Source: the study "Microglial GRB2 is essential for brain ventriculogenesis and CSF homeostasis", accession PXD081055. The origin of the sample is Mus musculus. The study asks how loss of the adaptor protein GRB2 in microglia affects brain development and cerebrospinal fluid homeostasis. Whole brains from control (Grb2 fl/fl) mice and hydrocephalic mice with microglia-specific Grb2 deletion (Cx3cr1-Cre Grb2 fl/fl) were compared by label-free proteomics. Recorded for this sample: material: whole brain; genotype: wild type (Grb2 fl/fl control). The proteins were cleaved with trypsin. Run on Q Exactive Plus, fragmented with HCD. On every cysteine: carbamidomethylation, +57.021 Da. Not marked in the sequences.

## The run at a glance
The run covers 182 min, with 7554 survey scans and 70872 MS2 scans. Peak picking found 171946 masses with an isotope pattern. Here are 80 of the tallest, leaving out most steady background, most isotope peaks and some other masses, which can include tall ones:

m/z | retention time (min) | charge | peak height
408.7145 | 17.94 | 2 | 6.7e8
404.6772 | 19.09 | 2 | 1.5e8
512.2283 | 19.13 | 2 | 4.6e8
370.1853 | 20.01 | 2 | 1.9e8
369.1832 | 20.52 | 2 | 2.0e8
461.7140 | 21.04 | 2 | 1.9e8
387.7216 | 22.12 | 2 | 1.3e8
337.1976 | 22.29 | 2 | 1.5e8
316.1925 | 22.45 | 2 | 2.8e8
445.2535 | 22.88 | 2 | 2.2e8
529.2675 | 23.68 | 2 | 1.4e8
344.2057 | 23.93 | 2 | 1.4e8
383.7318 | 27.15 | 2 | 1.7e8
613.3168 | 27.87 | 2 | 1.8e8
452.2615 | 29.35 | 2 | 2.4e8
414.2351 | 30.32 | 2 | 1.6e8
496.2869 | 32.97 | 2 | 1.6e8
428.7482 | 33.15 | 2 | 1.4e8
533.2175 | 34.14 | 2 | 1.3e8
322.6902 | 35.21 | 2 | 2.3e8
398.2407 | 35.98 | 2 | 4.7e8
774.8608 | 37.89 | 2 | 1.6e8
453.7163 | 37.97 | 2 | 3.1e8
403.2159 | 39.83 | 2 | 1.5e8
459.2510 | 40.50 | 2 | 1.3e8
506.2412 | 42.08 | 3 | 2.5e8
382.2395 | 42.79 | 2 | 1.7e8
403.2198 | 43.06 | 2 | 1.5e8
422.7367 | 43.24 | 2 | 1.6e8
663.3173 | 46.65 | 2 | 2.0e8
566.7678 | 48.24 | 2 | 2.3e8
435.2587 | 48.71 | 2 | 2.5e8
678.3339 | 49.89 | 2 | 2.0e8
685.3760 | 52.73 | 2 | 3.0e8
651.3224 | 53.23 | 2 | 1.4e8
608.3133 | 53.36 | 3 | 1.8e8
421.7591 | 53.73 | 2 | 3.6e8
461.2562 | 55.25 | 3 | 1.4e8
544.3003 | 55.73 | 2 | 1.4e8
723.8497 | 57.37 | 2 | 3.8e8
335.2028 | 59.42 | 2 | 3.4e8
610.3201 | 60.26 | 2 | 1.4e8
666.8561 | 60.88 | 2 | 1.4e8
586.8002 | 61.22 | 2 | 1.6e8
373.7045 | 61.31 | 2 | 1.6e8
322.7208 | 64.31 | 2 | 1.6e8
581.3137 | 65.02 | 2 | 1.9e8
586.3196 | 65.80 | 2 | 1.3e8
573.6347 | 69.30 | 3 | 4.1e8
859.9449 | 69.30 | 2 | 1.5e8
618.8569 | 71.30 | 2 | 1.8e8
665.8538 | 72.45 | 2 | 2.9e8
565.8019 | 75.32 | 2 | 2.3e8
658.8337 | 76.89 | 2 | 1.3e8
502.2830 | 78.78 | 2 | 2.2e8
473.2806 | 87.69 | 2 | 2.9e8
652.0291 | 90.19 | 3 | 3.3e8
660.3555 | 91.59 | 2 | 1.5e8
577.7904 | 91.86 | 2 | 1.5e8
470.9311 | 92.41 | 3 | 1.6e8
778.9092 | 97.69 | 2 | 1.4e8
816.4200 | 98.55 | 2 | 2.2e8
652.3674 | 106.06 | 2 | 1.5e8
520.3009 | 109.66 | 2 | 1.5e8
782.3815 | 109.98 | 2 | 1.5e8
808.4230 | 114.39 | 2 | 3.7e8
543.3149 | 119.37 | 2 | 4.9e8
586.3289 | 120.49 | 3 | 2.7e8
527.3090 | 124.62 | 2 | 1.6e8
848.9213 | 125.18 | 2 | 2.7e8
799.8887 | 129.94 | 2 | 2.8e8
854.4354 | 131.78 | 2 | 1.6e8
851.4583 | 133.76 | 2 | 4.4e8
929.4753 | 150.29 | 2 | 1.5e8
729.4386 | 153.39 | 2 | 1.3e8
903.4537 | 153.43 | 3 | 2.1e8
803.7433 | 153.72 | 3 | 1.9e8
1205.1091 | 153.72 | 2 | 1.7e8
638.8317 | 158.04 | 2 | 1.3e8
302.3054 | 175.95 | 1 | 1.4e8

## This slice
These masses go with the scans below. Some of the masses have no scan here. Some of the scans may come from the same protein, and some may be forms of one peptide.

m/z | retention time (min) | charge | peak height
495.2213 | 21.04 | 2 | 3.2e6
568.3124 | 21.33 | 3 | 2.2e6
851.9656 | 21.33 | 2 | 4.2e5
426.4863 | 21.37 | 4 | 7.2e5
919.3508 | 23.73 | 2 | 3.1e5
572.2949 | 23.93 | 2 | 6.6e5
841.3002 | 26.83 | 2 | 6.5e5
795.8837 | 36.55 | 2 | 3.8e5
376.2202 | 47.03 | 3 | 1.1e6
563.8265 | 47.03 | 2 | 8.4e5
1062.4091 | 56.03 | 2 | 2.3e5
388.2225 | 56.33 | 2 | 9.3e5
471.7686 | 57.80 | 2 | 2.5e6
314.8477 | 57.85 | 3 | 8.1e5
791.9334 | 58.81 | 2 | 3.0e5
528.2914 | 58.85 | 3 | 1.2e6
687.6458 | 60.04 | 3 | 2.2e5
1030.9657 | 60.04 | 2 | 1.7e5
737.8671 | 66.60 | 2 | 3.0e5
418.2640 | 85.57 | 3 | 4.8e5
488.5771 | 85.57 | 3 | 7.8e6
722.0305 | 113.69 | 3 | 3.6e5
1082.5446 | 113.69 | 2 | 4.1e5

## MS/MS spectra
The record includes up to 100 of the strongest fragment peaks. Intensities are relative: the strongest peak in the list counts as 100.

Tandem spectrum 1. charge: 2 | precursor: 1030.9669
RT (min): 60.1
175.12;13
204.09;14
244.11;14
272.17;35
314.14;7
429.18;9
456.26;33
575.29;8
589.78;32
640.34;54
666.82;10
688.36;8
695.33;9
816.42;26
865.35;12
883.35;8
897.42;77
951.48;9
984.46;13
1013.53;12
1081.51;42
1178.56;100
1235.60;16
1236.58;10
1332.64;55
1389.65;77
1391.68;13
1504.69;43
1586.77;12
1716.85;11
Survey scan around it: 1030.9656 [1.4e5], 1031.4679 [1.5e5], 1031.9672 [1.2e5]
Annotated peaks: y1+ at 175.12; b2+ at 244.11; y2+ at 272.17; int. GQQ at 314.14; b4+ at 429.18; y4+ at 456.26; y11++ at 589.78; y6+ at 640.34; y13++ at 666.82; y14++ at 695.33; b9-H2O+ at 865.35; y8+ at 897.42; y9+ at 984.46; y10+ at 1081.51; y11+ at 1178.56; y12+ at 1235.60; y13+ at 1332.64; y14+ at 1389.65; y15+ at 1504.69
Proposed sequence: GWGQQDGPGPPSPCPSPSPR - 99%
Source protein: Capping protein, Arp2/3 and myosin-I linker protein 2 (Carmil2, Q3V3V9)

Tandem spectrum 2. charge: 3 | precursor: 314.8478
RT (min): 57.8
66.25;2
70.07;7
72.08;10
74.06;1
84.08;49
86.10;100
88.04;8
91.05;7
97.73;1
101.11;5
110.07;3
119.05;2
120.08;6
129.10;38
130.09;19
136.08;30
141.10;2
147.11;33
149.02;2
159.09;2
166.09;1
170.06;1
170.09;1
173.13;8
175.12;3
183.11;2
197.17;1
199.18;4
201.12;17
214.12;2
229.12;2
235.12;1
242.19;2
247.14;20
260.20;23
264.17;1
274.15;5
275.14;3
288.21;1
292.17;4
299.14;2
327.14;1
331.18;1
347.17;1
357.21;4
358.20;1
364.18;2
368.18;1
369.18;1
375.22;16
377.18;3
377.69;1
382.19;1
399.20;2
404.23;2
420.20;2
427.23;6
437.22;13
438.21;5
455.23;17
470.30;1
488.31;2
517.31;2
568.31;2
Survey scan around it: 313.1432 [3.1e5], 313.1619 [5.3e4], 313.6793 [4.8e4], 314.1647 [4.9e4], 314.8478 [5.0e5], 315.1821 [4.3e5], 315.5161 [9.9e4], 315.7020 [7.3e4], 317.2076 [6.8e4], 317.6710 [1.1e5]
Annotated peaks: y1++ at 74.06; imm(K-NH3) at 84.08; imm(L/I) at 86.10; imm(D) at 88.04; a1+ at 101.11; y1-H2O+ at 129.10; y1-NH3+ at 130.09; imm(Y) at 136.08; y1+ at 147.11; int. LD-CO at 201.12; int. LD at 229.12; y2-H2O+ at 242.19; y2+ at 260.20; a2+ at 264.17; b2-H2O+ at 274.15; b2-NH3+ at 275.14; b2+ at 292.17; int. YY-CO at 299.14; int. YY at 327.14; y3-H2O+ at 357.21; y3+ at 375.22; a3+ at 427.23; b3-H2O+ at 437.22; b3+ at 455.23; y4-H2O+ at 470.30; y4+ at 488.31; b4+ at 568.31
Proposed sequence: KYYLDLK - 99%
Source protein: Transcriptional regulator protein Pur-beta (Purb, O35295) (or a close relative)

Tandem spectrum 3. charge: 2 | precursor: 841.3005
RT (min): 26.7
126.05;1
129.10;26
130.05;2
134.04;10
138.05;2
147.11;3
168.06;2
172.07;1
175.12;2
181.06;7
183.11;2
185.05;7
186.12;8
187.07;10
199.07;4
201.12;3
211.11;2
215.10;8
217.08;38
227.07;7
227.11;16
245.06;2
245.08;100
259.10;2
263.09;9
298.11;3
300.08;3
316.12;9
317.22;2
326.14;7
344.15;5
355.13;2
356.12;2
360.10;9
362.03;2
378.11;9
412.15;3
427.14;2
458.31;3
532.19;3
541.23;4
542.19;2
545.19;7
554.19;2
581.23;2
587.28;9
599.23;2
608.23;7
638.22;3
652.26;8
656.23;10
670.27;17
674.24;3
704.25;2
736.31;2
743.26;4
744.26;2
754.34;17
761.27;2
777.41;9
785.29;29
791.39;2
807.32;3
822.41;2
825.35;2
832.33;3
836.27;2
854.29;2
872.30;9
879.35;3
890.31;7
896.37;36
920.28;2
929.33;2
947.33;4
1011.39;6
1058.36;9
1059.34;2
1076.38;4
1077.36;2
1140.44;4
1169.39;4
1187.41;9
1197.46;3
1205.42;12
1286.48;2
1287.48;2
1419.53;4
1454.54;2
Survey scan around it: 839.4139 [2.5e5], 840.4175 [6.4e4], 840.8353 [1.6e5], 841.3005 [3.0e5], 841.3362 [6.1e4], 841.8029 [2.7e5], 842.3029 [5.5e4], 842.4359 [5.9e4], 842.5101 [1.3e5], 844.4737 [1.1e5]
Annotated peaks: y1+ at 134.04; b3+ at 172.07; y2-H2O+ at 245.08; y2+ at 263.09; int. EGE-H2O at 298.11; int. EGE at 316.12; b6-H2O+ at 355.13; y3-H2O+ at 360.10; y3+ at 378.11; b8+ at 545.19; b9-H2O+ at 656.23; b9+ at 674.24; b10-H2O+ at 743.26; b10+ at 761.27; b11-H2O+ at 872.30; b11+ at 890.31; b12-H2O+ at 929.33; b12+ at 947.33; b13-H2O+ at 1058.36; b13+ at 1076.38; b14-H2O+ at 1187.41; b14+ at 1205.42; b15-H2O+ at 1286.48; b15-H2O+ 13C at 1287.48; b16+ at 1419.53
Proposed sequence: GGGSGGGDESEGEEVDED - 99%
Source protein: Transcriptional regulator protein Pur-beta (Purb, O35295)

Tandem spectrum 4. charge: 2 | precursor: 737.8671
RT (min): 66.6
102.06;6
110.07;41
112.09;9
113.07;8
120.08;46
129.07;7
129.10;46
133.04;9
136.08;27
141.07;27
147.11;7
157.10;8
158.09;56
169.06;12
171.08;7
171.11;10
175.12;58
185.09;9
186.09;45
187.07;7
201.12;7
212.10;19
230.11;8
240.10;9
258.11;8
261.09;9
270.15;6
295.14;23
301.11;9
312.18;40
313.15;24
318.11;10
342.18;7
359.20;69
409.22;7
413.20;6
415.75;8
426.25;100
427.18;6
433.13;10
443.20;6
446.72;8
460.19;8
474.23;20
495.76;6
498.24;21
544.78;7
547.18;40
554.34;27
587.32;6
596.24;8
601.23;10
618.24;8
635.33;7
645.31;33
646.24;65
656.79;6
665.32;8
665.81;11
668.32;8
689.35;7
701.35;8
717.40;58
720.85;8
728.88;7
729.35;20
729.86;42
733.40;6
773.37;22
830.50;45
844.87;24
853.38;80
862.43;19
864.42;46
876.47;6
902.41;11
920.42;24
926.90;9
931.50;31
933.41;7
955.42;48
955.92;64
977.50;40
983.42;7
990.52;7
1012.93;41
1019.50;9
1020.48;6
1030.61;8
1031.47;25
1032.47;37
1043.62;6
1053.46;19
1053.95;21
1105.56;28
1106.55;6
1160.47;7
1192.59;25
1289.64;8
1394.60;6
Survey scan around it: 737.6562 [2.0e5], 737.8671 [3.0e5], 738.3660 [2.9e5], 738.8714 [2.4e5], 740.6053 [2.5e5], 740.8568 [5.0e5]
Annotated peaks: imm(R-NH3) at 112.09; imm(Y) at 136.08; a2+ at 158.09; b2-NH3+ at 169.06; y1+ at 175.12; b2+ at 186.09; int. PSQ-H2O at 295.14; int. PSQ at 313.15; y3-NH3+ at 342.18; y3+ at 359.20; int. IDPS at 413.20; y4+ at 474.23; y5+ at 587.32; y6+ at 701.35; precursor-NH3++ at 729.35; y7+ at 864.42; y8+ at 977.50; y9+ at 1105.56; y10+ at 1192.59; y11+ at 1289.64
Proposed sequence: ANPSQIYNIDPSR - 99%
Source protein: Serine--tRNA ligase, mitochondrial (Sars2, Q9JJL8)

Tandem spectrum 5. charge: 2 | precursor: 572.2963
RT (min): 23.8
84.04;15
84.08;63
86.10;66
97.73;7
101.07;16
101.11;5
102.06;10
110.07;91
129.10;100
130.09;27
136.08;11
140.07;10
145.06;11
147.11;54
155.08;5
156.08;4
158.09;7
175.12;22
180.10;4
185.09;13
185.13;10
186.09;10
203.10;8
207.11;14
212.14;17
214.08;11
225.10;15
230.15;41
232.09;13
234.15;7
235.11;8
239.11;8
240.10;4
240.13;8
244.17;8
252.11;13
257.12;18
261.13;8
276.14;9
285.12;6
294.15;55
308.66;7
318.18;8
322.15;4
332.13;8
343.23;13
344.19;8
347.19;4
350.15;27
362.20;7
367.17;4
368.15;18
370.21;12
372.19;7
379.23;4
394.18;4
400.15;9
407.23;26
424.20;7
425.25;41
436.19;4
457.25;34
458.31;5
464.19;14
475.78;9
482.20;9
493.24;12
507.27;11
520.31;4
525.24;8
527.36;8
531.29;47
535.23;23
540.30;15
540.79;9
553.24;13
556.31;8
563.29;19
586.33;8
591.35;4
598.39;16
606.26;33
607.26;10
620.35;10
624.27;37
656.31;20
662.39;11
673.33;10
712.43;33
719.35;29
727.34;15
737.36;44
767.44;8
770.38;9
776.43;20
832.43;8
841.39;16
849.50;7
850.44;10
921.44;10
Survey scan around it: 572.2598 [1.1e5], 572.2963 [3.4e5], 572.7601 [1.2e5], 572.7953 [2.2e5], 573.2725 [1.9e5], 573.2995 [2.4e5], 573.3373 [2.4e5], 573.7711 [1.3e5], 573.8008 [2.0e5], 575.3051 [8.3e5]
Annotated peaks: imm(E-H2O) at 84.04; imm(K-NH3) at 84.08; imm(L/I) at 86.10; imm(K) at 101.11; a1+ at 102.06; imm(H) at 110.07; y1-H2O+ at 129.10; y1-NH3+ at 130.09; y1+ at 147.11; int. NA-CO at 158.09; int. AI at 185.13; int. NA at 186.09; a2+ at 203.10; y2-CH4SO+ at 230.15; int. TH at 239.11; int. HN at 252.11; int. NAA at 257.12; int. IM[+15.9949] at 261.13; y2-H2O+ at 276.14; y2+ at 294.15; y3-CH4SO+ at 343.23; b3-H2O+ at 350.15; b3+ at 368.15; int. NAAI at 370.21; int. HNAA at 394.18; y3+ at 407.23; int. THNA at 424.20; y8-CH4SO++ at 425.25; y8++ at 457.25; b4-H2O+ at 464.19; b4+ at 482.20; y4+ at 520.31; a5+ at 525.24; y5-CH4SO+ at 527.36; b5-H2O+ at 535.23; precursor-CH4SO++ at 540.30; b5+ at 553.24; precursor-H2O++ at 563.29; y5+ at 591.35; y6-CH4SO+ at 598.39; b6-H2O+ at 606.26; b6+ at 624.27; y6+ at 662.39; y7-CH4SO+ at 712.43; b7-H2O+ at 719.35; b7+ at 737.36; y7+ at 776.43; b8-H2O+ at 832.43; y8-CH4SO+ at 849.50; b8+ at 850.44
Proposed sequence: ETHNAAIIM[+15.9949]K - 99%
Source protein: Glia maturation factor beta (Gmfb, Q9CQI3)

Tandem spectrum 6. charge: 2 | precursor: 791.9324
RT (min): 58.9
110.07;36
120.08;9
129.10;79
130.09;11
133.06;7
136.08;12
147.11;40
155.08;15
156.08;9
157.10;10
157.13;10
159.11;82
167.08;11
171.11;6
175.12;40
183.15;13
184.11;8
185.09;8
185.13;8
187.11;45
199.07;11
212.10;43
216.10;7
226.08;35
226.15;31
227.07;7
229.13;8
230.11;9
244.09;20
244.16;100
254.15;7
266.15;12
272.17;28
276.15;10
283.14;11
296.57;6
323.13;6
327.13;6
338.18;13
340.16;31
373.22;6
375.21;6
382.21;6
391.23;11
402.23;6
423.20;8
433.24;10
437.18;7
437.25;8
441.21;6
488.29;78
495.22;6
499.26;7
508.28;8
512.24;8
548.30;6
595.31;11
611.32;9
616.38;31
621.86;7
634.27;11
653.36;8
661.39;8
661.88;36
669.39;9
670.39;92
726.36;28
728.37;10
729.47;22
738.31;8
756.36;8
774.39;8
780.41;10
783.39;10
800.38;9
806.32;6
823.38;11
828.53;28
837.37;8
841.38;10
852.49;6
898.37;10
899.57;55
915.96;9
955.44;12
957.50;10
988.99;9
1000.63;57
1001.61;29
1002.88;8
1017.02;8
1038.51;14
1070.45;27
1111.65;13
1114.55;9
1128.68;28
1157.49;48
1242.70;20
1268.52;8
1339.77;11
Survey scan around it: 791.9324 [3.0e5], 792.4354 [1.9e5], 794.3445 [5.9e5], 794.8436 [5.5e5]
Annotated peaks: imm(F) at 120.08; y1-H2O+ at 129.10; y1-NH3+ at 130.09; y1+ at 147.11; int. AV at 171.11; int. NP-CO at 184.11; int. NP at 212.10; a2+ at 216.10; b2-H2O+ at 226.08; y2-H2O+ at 226.15; b2-NH3+ at 227.07; int. QT at 230.11; b2+ at 244.09; y2+ at 244.16; b3-H2O+ at 323.13; int. PNQ at 340.16; y3-H2O+ at 373.22; y3+ at 391.23; b4-H2O+ at 437.18; int. PNQT at 441.21; y4+ at 488.29; int. PNQTA at 512.24; b10++ at 548.30; y5+ at 616.38; y11++ at 621.86; y12-H2O++ at 661.39; y12-NH3++ at 661.88; y12++ at 670.39; y6+ at 729.47; b7-NH3+ at 738.31; y7+ at 828.53; b8-NH3+ at 837.37; y8+ at 899.57; y9+ at 1000.63; y10-NH3+ at 1111.65; y10+ at 1128.68; y11+ at 1242.70; y12+ at 1339.77
Proposed sequence: ENPNQTAVIKPFPK - 99%
Source protein: Metabotropic glutamate receptor 5 (Grm5, Q3UVX5)

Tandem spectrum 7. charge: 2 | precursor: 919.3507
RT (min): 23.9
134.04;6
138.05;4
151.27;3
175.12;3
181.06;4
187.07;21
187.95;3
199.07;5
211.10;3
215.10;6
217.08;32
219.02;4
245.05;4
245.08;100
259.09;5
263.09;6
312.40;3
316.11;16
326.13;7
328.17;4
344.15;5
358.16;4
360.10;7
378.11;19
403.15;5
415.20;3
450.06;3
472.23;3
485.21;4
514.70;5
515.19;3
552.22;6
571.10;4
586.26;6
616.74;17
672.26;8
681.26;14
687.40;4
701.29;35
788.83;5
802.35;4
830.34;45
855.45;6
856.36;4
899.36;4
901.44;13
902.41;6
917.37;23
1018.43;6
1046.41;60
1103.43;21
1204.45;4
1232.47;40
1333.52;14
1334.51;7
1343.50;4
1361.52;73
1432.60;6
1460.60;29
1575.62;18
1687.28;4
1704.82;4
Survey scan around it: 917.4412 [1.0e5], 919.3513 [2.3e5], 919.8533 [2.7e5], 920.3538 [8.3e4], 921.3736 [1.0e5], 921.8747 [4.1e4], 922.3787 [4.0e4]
Compared with scan 3, this peptide measures about 156.10 Da heavier. Shared peaks include that scan's y1+, y2+ and y3+. Shifted by that mass: that scan's b3+ to 328.17 (b4+ here), b8+ to 701.29 (b9+ here), b9+ to 830.34 (b10+ here), b10+ to 917.37 (b11+ here), b11+ to 1046.41 (b12+ here).
Annotated peaks: y1+ at 134.04; int. EG at 187.07; int. ES-H2O at 199.07; int. VD at 215.10; int. ES at 217.08; y2-H2O+ at 245.08; int. EE at 259.09; y2+ at 263.09; int. EGE at 316.11; int. EVD-H2O at 326.13; b4+ at 328.17; int. EVD at 344.15; int. EEV at 358.16; y3-H2O+ at 360.10; y3+ at 378.11; int. ESEG at 403.15; b6+ at 472.23; b12-H2O++ at 514.70; b13++ at 552.22; b8+ at 586.26; b14++ at 616.74; b15-H2O++ at 672.26; b15++ at 681.26; b9+ at 701.29; b10+ at 830.34; b11-H2O+ at 899.36; b11+ at 917.37; b12+ at 1046.41; b13+ at 1103.43; b14+ at 1232.47; a15+ at 1333.52; b15-H2O+ at 1343.50; b15+ at 1361.52; b16+ at 1460.60; b17+ at 1575.62
Proposed sequence: RGGGSGGGDESEGEEVDED - 99%
Source protein: Transcriptional regulator protein Pur-beta (Purb, O35295)

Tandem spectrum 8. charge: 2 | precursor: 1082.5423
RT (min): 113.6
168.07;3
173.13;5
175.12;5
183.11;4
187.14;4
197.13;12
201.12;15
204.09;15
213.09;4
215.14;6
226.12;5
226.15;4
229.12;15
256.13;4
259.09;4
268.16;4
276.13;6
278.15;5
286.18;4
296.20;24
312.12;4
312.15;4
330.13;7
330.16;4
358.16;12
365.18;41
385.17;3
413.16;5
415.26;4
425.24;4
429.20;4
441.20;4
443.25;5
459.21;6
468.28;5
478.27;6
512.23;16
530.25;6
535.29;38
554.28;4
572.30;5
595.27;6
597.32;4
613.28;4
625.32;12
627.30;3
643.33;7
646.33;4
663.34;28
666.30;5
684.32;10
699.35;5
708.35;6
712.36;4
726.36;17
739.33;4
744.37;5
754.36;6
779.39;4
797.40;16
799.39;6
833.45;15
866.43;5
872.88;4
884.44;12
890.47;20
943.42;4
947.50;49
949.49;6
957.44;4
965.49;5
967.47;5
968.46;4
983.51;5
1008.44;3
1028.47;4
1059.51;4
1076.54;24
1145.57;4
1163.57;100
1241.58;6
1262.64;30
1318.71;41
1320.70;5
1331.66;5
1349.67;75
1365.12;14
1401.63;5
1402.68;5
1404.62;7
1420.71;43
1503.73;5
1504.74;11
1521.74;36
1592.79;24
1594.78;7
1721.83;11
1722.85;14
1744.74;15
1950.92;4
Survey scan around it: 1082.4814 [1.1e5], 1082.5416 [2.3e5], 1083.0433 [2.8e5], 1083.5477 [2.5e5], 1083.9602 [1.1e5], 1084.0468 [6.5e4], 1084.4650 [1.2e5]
Annotated peaks: int. TV-CO at 173.13; int. TV-H2O at 183.11; a2+ at 187.14; b2-H2O+ at 197.13; int. TV at 201.12; b2+ at 215.14; int. VE at 229.12; int. EE at 259.09; y2+ at 278.15; b3-H2O+ at 296.20; int. EEA-H2O at 312.12; int. TVE-H2O at 312.15; int. EEA at 330.13; int. TVE at 330.16; int. VEE at 358.16; y3+ at 365.18; a4+ at 415.26; b4-H2O+ at 425.24; int. VEEA at 429.20; b4+ at 443.25; int. TVEE at 459.21; y4+ at 478.27; y5+ at 535.29; b5-H2O+ at 554.28; b5+ at 572.30; b6-H2O+ at 625.32; b6+ at 643.33; y6-NH3+ at 646.33; y6+ at 663.34; b7-H2O+ at 726.36; b7+ at 744.37; b8-H2O+ at 797.40; y8+ at 833.45; b9-H2O+ at 884.44; y9+ at 890.47; y10+ at 947.50; b10-H2O+ at 983.51; y11-NH3+ at 1059.51; y11+ at 1076.54; y12-H2O+ at 1145.57; y12+ at 1163.57; y13+ at 1262.64; y14-H2O+ at 1331.66; y14+ at 1349.67; y15-H2O+ at 1402.68; y15+ at 1420.71; y16-H2O+ at 1503.73; y16-NH3+ at 1504.74; y16+ at 1521.74; y17+ at 1592.79; y18+ at 1721.83; y18+ 13C at 1722.85
Proposed sequence: LTVEEATASVSEGGGLQGISMK - 99%
Source protein: Calcium-dependent secretion activator 1 (Cadps, Q80TJ1)

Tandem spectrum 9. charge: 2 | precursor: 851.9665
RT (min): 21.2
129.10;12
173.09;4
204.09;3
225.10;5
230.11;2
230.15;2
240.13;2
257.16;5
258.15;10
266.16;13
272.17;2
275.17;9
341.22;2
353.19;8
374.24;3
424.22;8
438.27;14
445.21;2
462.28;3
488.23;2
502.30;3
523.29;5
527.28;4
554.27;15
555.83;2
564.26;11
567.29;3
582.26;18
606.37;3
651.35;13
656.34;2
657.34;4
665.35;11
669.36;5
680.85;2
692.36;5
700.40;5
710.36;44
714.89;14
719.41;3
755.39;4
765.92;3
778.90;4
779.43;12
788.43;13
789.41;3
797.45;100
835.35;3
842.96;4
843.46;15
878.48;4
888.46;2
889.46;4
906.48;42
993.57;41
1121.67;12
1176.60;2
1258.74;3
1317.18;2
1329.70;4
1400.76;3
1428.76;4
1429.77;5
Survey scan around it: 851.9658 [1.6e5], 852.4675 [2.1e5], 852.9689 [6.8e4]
Annotated peaks: y1-H2O+ at 129.10; b2+ at 173.09; int. SH at 225.10; b3+ at 230.11; y2-H2O+ at 257.16; y2-NH3+ at 258.15; int. HK at 266.16; y2+ at 275.17; int. SHK at 353.19; y3+ at 374.24; int. PPTQ at 424.22; b5+ at 445.21; int. HKPV at 462.28; y4+ at 502.30; int. PPTQV at 523.29; a6+ at 554.27; b6-H2O+ at 564.26; b6+ at 582.26; int. PPTQVQ at 651.35; b13-H2O++ at 656.34; b13++ at 665.35; y6+ at 700.40; b7+ at 710.36; b14++ at 714.89; y14++ at 765.92; y7+ at 797.45; precursor-H2O++ at 842.96; precursor-NH3++ at 843.46; b9-H2O+ at 888.46; b9-NH3+ at 889.46; b9+ at 906.48; y9+ at 993.57; y10+ at 1121.67; y11+ at 1258.74; b13+ at 1329.70; a14+ at 1400.76; b14+ at 1428.76; b14+ 13C at 1429.77
Proposed sequence: ATGQSHKPVPPTQVQK - 99%
Source protein: Calcium-dependent secretion activator 1 (Cadps, Q80TJ1)

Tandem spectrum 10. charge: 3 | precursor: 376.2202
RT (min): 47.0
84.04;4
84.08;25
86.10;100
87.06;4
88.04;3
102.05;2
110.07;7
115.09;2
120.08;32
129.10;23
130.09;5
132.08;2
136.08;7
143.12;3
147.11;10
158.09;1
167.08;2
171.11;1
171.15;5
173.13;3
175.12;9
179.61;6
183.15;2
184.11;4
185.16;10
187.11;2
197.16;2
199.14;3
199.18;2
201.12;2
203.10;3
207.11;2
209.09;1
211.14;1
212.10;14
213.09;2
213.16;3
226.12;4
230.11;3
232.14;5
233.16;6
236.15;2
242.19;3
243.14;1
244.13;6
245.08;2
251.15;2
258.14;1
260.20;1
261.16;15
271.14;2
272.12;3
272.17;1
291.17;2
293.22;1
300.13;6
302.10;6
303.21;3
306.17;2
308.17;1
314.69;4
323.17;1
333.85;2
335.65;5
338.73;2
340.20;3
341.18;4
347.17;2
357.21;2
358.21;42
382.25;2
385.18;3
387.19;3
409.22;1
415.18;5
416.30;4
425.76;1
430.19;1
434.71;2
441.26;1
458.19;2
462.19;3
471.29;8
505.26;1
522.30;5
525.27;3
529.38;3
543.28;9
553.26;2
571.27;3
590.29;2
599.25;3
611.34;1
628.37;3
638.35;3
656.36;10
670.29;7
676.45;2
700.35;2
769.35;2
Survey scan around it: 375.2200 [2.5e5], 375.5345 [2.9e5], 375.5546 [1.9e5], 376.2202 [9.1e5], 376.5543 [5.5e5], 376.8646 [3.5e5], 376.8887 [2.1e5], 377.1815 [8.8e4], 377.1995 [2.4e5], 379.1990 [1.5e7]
Annotated peaks: imm(E-H2O) at 84.04; imm(K-NH3) at 84.08; imm(L/I) at 86.10; imm(N) at 87.06; imm(D) at 88.04; imm(E) at 102.05; y1-H2O+ at 129.10; y1-NH3+ at 130.09; int. GL-CO at 143.12; y1+ at 147.11; int. GL at 171.11; y3++ at 179.61; int. LP-CO at 183.15; int. PN-CO at 184.11; int. LP at 211.14; int. PN at 212.10; y4++ at 236.15; b2+ at 242.19; y2-H2O+ at 243.14; y2-NH3+ at 244.13; int. DE at 245.08; y2+ at 261.16; int. DEG at 302.10; y3-H2O+ at 340.20; y3-NH3+ at 341.18; b3+ at 357.21; y3+ at 358.21; int. DEGL at 415.18; int. KDEG at 430.19; y4+ at 471.29; b5-H2O+ at 525.27; b5+ at 543.28; a6+ at 628.37; b6-H2O+ at 638.35; b6+ at 656.36
Proposed sequence: LKDEGLLPNK - 99%
Source protein: Leucine carboxyl methyltransferase 1 (Lcmt1, A2RTH5)
Probable co-eluting peptide: FLVVAHDDGR/3 at m/z 376.86, with y1+ at 175.12; y2+ at 232.14; y3+ at 347.17; y4+ at 462.19; y5+ at 599.25; y6+ at 670.29; y7+ at 769.35

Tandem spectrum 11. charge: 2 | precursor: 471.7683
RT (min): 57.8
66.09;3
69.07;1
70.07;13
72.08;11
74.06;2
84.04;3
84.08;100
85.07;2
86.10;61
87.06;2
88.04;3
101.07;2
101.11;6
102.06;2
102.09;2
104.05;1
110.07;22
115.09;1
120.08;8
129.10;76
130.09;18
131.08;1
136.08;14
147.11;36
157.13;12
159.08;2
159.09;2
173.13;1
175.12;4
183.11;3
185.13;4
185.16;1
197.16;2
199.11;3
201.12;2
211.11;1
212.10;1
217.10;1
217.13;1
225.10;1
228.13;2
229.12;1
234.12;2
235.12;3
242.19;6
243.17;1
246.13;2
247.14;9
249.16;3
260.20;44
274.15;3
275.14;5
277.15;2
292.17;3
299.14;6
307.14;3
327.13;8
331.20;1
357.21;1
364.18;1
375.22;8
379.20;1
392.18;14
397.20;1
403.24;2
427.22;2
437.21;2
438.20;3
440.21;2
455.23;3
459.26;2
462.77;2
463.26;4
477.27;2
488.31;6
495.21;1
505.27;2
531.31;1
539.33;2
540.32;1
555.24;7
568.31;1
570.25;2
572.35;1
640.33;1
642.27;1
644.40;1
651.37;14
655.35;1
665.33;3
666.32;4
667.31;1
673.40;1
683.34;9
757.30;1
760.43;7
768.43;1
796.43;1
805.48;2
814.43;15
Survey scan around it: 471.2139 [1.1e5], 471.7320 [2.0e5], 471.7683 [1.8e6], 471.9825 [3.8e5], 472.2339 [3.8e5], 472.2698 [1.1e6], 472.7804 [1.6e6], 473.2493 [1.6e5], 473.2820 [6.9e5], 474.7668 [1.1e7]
Same neutral mass as scan 2, in a different charge state and at about the same time. Shared peaks include scan 2's b2+, b3+, b4+, y1+, y2+, y3+ and y4+.
Annotated peaks: imm(K-NH3) at 84.08; imm(L/I) at 86.10; imm(D) at 88.04; a1+ at 101.11; y1-H2O+ at 129.10; y1-NH3+ at 130.09; imm(Y) at 136.08; y1+ at 147.11; y2-H2O+ at 242.19; y2-NH3+ at 243.17; y2+ at 260.20; b2-H2O+ at 274.15; b2-NH3+ at 275.14; b2+ at 292.17; y3-H2O+ at 357.21; y3+ at 375.22; int. YLD at 392.18; b3-H2O+ at 437.21; b3-NH3+ at 438.20; int. YYL at 440.21; b3+ at 455.23; precursor-NH3++ at 463.26; y4+ at 488.31; a4+ at 540.32; int. YYLD at 555.24; b4+ at 568.31; y5+ at 651.37; a5+ at 655.35; b5-H2O+ at 665.33; b5-NH3+ at 666.32; b5+ at 683.34; a6+ at 768.43; b6+ at 796.43; y6+ at 814.43
Proposed sequence: KYYLDLK - 99%
Source protein: Transcriptional regulator protein Pur-beta (Purb, O35295) (or a close relative)

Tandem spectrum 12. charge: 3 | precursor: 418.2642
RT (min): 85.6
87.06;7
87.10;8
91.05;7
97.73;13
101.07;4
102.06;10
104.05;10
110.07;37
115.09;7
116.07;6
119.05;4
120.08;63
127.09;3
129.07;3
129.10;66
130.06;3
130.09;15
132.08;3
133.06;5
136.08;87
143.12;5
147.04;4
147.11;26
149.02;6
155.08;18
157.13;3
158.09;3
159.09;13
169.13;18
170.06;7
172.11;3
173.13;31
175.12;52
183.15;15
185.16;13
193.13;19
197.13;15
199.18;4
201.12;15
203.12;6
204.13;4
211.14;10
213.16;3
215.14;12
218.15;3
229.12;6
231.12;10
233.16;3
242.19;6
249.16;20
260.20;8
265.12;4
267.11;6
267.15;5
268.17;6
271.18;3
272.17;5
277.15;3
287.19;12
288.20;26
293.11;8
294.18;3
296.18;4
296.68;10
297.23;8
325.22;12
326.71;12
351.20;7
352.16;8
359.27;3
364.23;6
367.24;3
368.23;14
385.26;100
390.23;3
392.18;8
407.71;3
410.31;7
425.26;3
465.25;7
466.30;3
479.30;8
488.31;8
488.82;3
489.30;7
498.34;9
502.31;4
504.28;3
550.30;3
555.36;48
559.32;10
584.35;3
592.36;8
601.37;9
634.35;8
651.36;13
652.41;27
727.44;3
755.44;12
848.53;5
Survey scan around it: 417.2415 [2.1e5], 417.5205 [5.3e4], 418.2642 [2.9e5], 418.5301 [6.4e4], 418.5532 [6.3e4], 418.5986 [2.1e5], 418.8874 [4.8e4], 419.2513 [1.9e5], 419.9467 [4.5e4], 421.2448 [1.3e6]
Annotated peaks: imm(Y) at 136.08; y1-NH3+ at 158.09; y1+ at 175.12; y3++ at 193.13; a2+ at 249.16; int. PGL at 268.17; y2-NH3+ at 271.18; b2+ at 277.15; y2+ at 288.20; int. PVP at 294.18; int. KPV at 325.22; y6++ at 326.71; int. PVPG at 351.20; y3-H2O+ at 367.24; y3-NH3+ at 368.23; y3+ at 385.26; y9++ at 488.82; y4+ at 498.34; b4+ at 502.31; y5+ at 555.36; b5+ at 601.37; y6+ at 652.41; b7+ at 755.44; y8+ at 848.53
Proposed sequence: YLKPVPGLPLR - 99%
Source protein: PDZ domain-containing protein 8 (Pdzd8, B9EJ80)

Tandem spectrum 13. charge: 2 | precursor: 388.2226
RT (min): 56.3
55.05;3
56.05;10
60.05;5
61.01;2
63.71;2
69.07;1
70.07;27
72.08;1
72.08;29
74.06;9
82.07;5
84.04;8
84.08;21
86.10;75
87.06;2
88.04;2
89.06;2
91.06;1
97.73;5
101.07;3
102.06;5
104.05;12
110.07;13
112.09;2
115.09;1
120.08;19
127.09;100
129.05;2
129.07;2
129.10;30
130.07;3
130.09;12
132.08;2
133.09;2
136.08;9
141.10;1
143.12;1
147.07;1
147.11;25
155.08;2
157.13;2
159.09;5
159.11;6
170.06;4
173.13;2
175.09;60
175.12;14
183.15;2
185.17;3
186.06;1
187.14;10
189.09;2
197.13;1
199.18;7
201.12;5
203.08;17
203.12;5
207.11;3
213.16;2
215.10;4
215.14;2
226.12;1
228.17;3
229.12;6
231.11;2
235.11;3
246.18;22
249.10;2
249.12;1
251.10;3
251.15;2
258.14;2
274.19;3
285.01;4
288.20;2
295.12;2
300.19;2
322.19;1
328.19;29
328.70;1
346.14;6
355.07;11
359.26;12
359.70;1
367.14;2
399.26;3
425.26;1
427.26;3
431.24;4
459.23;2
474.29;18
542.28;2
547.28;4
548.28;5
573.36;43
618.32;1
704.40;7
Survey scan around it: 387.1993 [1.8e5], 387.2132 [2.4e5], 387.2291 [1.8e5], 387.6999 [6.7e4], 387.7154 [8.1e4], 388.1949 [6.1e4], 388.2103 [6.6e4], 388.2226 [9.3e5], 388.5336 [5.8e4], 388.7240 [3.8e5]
Annotated peaks: imm(V) at 72.08; imm(K-NH3) at 84.08; imm(L/I) at 86.10; imm(D) at 88.04; imm(M) at 104.05; y1-H2O+ at 129.10; y1-NH3+ at 130.09; y1+ at 147.11; a2+ at 175.09; b2+ at 203.08; y2-H2O+ at 228.17; y2+ at 246.18; int. VDI at 328.19; int. MVD at 346.14; y3+ at 359.26; int. VDIV at 427.26; int. MVDI at 459.23; y4+ at 474.29; y5+ at 573.36; y6+ at 704.40
Proposed sequence: AMVDIVK - 99%
Source protein: Metabotropic glutamate receptor 5 (Grm5, Q3UVX5) (or a close relative)

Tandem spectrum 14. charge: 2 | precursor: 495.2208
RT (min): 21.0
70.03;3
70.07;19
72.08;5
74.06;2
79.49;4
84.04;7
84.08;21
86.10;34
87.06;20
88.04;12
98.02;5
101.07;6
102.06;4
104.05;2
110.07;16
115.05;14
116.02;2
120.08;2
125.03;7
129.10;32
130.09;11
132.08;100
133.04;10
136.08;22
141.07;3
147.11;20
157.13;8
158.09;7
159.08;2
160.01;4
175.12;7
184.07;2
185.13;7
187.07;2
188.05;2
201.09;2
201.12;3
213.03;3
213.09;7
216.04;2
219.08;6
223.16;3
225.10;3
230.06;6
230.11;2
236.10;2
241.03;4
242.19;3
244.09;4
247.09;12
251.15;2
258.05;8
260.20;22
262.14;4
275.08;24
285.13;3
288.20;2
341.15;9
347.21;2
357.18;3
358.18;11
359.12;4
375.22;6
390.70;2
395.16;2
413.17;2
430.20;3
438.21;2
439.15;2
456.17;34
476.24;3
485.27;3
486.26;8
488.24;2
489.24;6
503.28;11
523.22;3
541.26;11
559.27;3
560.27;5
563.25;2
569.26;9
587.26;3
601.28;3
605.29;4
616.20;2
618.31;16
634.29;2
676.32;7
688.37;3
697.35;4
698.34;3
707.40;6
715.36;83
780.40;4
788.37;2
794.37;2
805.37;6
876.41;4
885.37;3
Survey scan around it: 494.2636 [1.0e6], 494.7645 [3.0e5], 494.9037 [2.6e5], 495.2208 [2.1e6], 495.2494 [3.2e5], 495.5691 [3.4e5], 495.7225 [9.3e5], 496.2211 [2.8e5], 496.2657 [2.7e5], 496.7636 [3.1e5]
Annotated peaks: imm(P) at 70.07; imm(Q-NH3) at 84.04; imm(K-NH3) at 84.08; imm(L/I) at 86.10; a1+ at 87.06; imm(D) at 88.04; imm(Q) at 101.07; y1-H2O+ at 129.10; y1-NH3+ at 130.09; imm(C(cam)) at 133.04; y1+ at 147.11; y2-H2O+ at 242.19; a2+ at 247.09; b2-NH3+ at 258.05; y2+ at 260.20; b2+ at 275.08; int. PDQ at 341.15; int. QDL at 357.18; y6++ at 358.18; int. DQD at 359.12; y3+ at 375.22; int. PDQD at 456.17; y4-H2O+ at 485.27; y4-NH3+ at 486.26; y4+ at 503.28; int. PDQDL at 569.26; y5-NH3+ at 601.28; y5+ at 618.31; y6-H2O+ at 697.35; y6+ at 715.36
Proposed sequence: NCPDQDLK - 99%
Source protein: Calcium-dependent secretion activator 1 (Cadps, Q80TJ1)

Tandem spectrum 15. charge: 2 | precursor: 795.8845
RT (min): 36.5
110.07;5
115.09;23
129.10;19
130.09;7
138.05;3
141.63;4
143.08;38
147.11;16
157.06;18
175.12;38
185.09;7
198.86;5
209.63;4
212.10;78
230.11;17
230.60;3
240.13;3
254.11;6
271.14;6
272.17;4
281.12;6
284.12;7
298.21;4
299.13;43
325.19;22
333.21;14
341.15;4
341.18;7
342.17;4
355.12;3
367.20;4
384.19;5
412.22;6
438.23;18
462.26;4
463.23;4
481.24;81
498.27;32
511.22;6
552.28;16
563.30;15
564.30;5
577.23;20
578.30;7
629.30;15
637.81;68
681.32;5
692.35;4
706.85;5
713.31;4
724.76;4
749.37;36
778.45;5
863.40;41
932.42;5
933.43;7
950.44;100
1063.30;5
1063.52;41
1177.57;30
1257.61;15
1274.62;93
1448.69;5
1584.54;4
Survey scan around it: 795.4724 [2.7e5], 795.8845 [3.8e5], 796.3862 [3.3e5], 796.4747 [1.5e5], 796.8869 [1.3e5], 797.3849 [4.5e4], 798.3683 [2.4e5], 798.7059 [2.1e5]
Annotated peaks: a2+ at 115.09; y1-H2O+ at 129.10; y1-NH3+ at 130.09; b2+ at 143.08; y1+ at 147.11; int. SP at 185.09; b3-H2O+ at 212.10; b3+ at 230.11; b4-H2O+ at 299.13; int. PNL at 325.19; y3+ at 333.21; int. SPNL at 412.22; y4+ at 462.26; y5+ at 563.30; y12-NH3++ at 629.30; y12++ at 637.81; y13++ at 681.32; y6+ at 692.35; y7+ at 749.37; y8+ at 863.40; y9-H2O+ at 932.42; y9+ at 950.44; y10+ at 1063.52; y11+ at 1177.57; y12-NH3+ at 1257.61; y12+ at 1274.62; y14+ at 1448.69
Proposed sequence: AASSPNLSNGETESVK - 99%
Source protein: Mitogen-activated protein kinase kinase kinase kinase 4 (Map4k4, P97820)

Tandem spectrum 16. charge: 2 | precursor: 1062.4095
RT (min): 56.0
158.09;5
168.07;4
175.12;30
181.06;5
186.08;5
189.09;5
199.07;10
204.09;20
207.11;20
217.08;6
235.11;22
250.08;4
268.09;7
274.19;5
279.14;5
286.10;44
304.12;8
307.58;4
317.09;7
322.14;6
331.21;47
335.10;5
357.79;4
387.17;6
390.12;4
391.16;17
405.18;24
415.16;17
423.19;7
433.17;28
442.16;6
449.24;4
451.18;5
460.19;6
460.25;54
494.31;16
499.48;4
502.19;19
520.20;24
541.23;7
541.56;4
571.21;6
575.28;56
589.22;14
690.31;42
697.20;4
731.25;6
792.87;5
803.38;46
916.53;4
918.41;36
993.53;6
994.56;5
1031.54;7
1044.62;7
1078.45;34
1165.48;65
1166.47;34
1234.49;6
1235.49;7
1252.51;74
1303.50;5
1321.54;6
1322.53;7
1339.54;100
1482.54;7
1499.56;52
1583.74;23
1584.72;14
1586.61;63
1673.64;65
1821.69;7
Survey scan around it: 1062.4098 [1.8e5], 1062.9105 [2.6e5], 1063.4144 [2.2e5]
Annotated peaks: y1-NH3+ at 158.09; y1+ at 175.12; a2+ at 189.09; b2-H2O+ at 199.07; int. SF-CO at 207.11; b2+ at 217.08; int. SF at 235.11; y2+ at 274.19; b3-H2O+ at 286.10; b3+ at 304.12; int. SSC-H2O at 317.09; int. SSF at 322.14; y3+ at 331.21; int. SSC at 335.10; a4+ at 423.19; b4-H2O+ at 433.17; b4+ at 451.18; y4+ at 460.25; b5-H2O+ at 520.20; y5+ at 575.28; y6+ at 690.31; y7+ at 803.38; y8+ at 918.41; y9+ at 1078.45; y10+ at 1165.48; y11-H2O+ at 1234.49; y11-NH3+ at 1235.49; y11+ at 1252.51; y12-H2O+ at 1321.54; y12-NH3+ at 1322.53; y12+ at 1339.54; y13-NH3+ at 1482.54; y13+ at 1499.56; y14+ at 1586.61; y15+ at 1673.64
Proposed sequence: ESSFSSCSSSCDLDDEGVR - 99%
Source protein: Leucine carboxyl methyltransferase 1 (Lcmt1, A2RTH5)

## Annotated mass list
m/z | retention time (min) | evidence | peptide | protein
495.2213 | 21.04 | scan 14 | NCPDQDLK | Cadps
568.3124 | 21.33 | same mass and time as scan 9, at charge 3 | ATGQSHKPVPPTQVQK | Cadps
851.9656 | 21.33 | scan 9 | ATGQSHKPVPPTQVQK | Cadps
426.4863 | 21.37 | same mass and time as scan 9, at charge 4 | ATGQSHKPVPPTQVQK | Cadps
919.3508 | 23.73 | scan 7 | RGGGSGGGDESEGEEVDED | Purb
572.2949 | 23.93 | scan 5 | ETHNAAIIM[+15.9949]K | Gmfb
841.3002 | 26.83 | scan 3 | GGGSGGGDESEGEEVDED | Purb
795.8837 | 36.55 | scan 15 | AASSPNLSNGETESVK | Map4k4
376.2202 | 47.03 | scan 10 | LKDEGLLPNK | Lcmt1
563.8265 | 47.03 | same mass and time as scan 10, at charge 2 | LKDEGLLPNK | Lcmt1
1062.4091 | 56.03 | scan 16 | ESSFSSCSSSCDLDDEGVR | Lcmt1
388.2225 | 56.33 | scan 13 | AMVDIVK | Grm5 (or a close relative)
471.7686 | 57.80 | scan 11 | KYYLDLK | Purb (or a close relative)
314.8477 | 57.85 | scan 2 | KYYLDLK | Purb (or a close relative)
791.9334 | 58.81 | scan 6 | ENPNQTAVIKPFPK | Grm5
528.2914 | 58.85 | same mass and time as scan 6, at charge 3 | ENPNQTAVIKPFPK | Grm5
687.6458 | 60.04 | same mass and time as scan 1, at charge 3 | GWGQQDGPGPPSPCPSPSPR | Carmil2
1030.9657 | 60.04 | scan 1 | GWGQQDGPGPPSPCPSPSPR | Carmil2
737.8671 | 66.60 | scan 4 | ANPSQIYNIDPSR | Sars2
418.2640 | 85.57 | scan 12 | YLKPVPGLPLR | Pdzd8
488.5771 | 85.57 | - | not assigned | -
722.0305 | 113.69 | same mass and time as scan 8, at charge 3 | LTVEEATASVSEGGGLQGISMK | Cadps
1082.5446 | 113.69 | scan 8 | LTVEEATASVSEGGGLQGISMK | Cadps

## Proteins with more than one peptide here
- Scans 2, 3, 7 and 11: 3 peptides of Transcriptional regulator protein Pur-beta (Purb, O35295). These scans cover residues 142-148 and 306-324 of its 324 residues. 1 of the peptides could also come from a close relative.
- Scans 6 and 13: 2 peptides of Metabotropic glutamate receptor 5 (Grm5, Q3UVX5). These scans cover residues 200-206 and 940-953 of its 1203 residues. 1 of the peptides could also come from a close relative.
- Scans 8, 9 and 14: 3 peptides of Calcium-dependent secretion activator 1 (Cadps, Q80TJ1). These scans cover residues 500-507, 620-635 and 1324-1345 of its 1355 residues.
- Scans 10 and 16: 2 peptides of Leucine carboxyl methyltransferase 1 (Lcmt1, A2RTH5). These scans cover residues 7-25 and 106-115 of its 332 residues.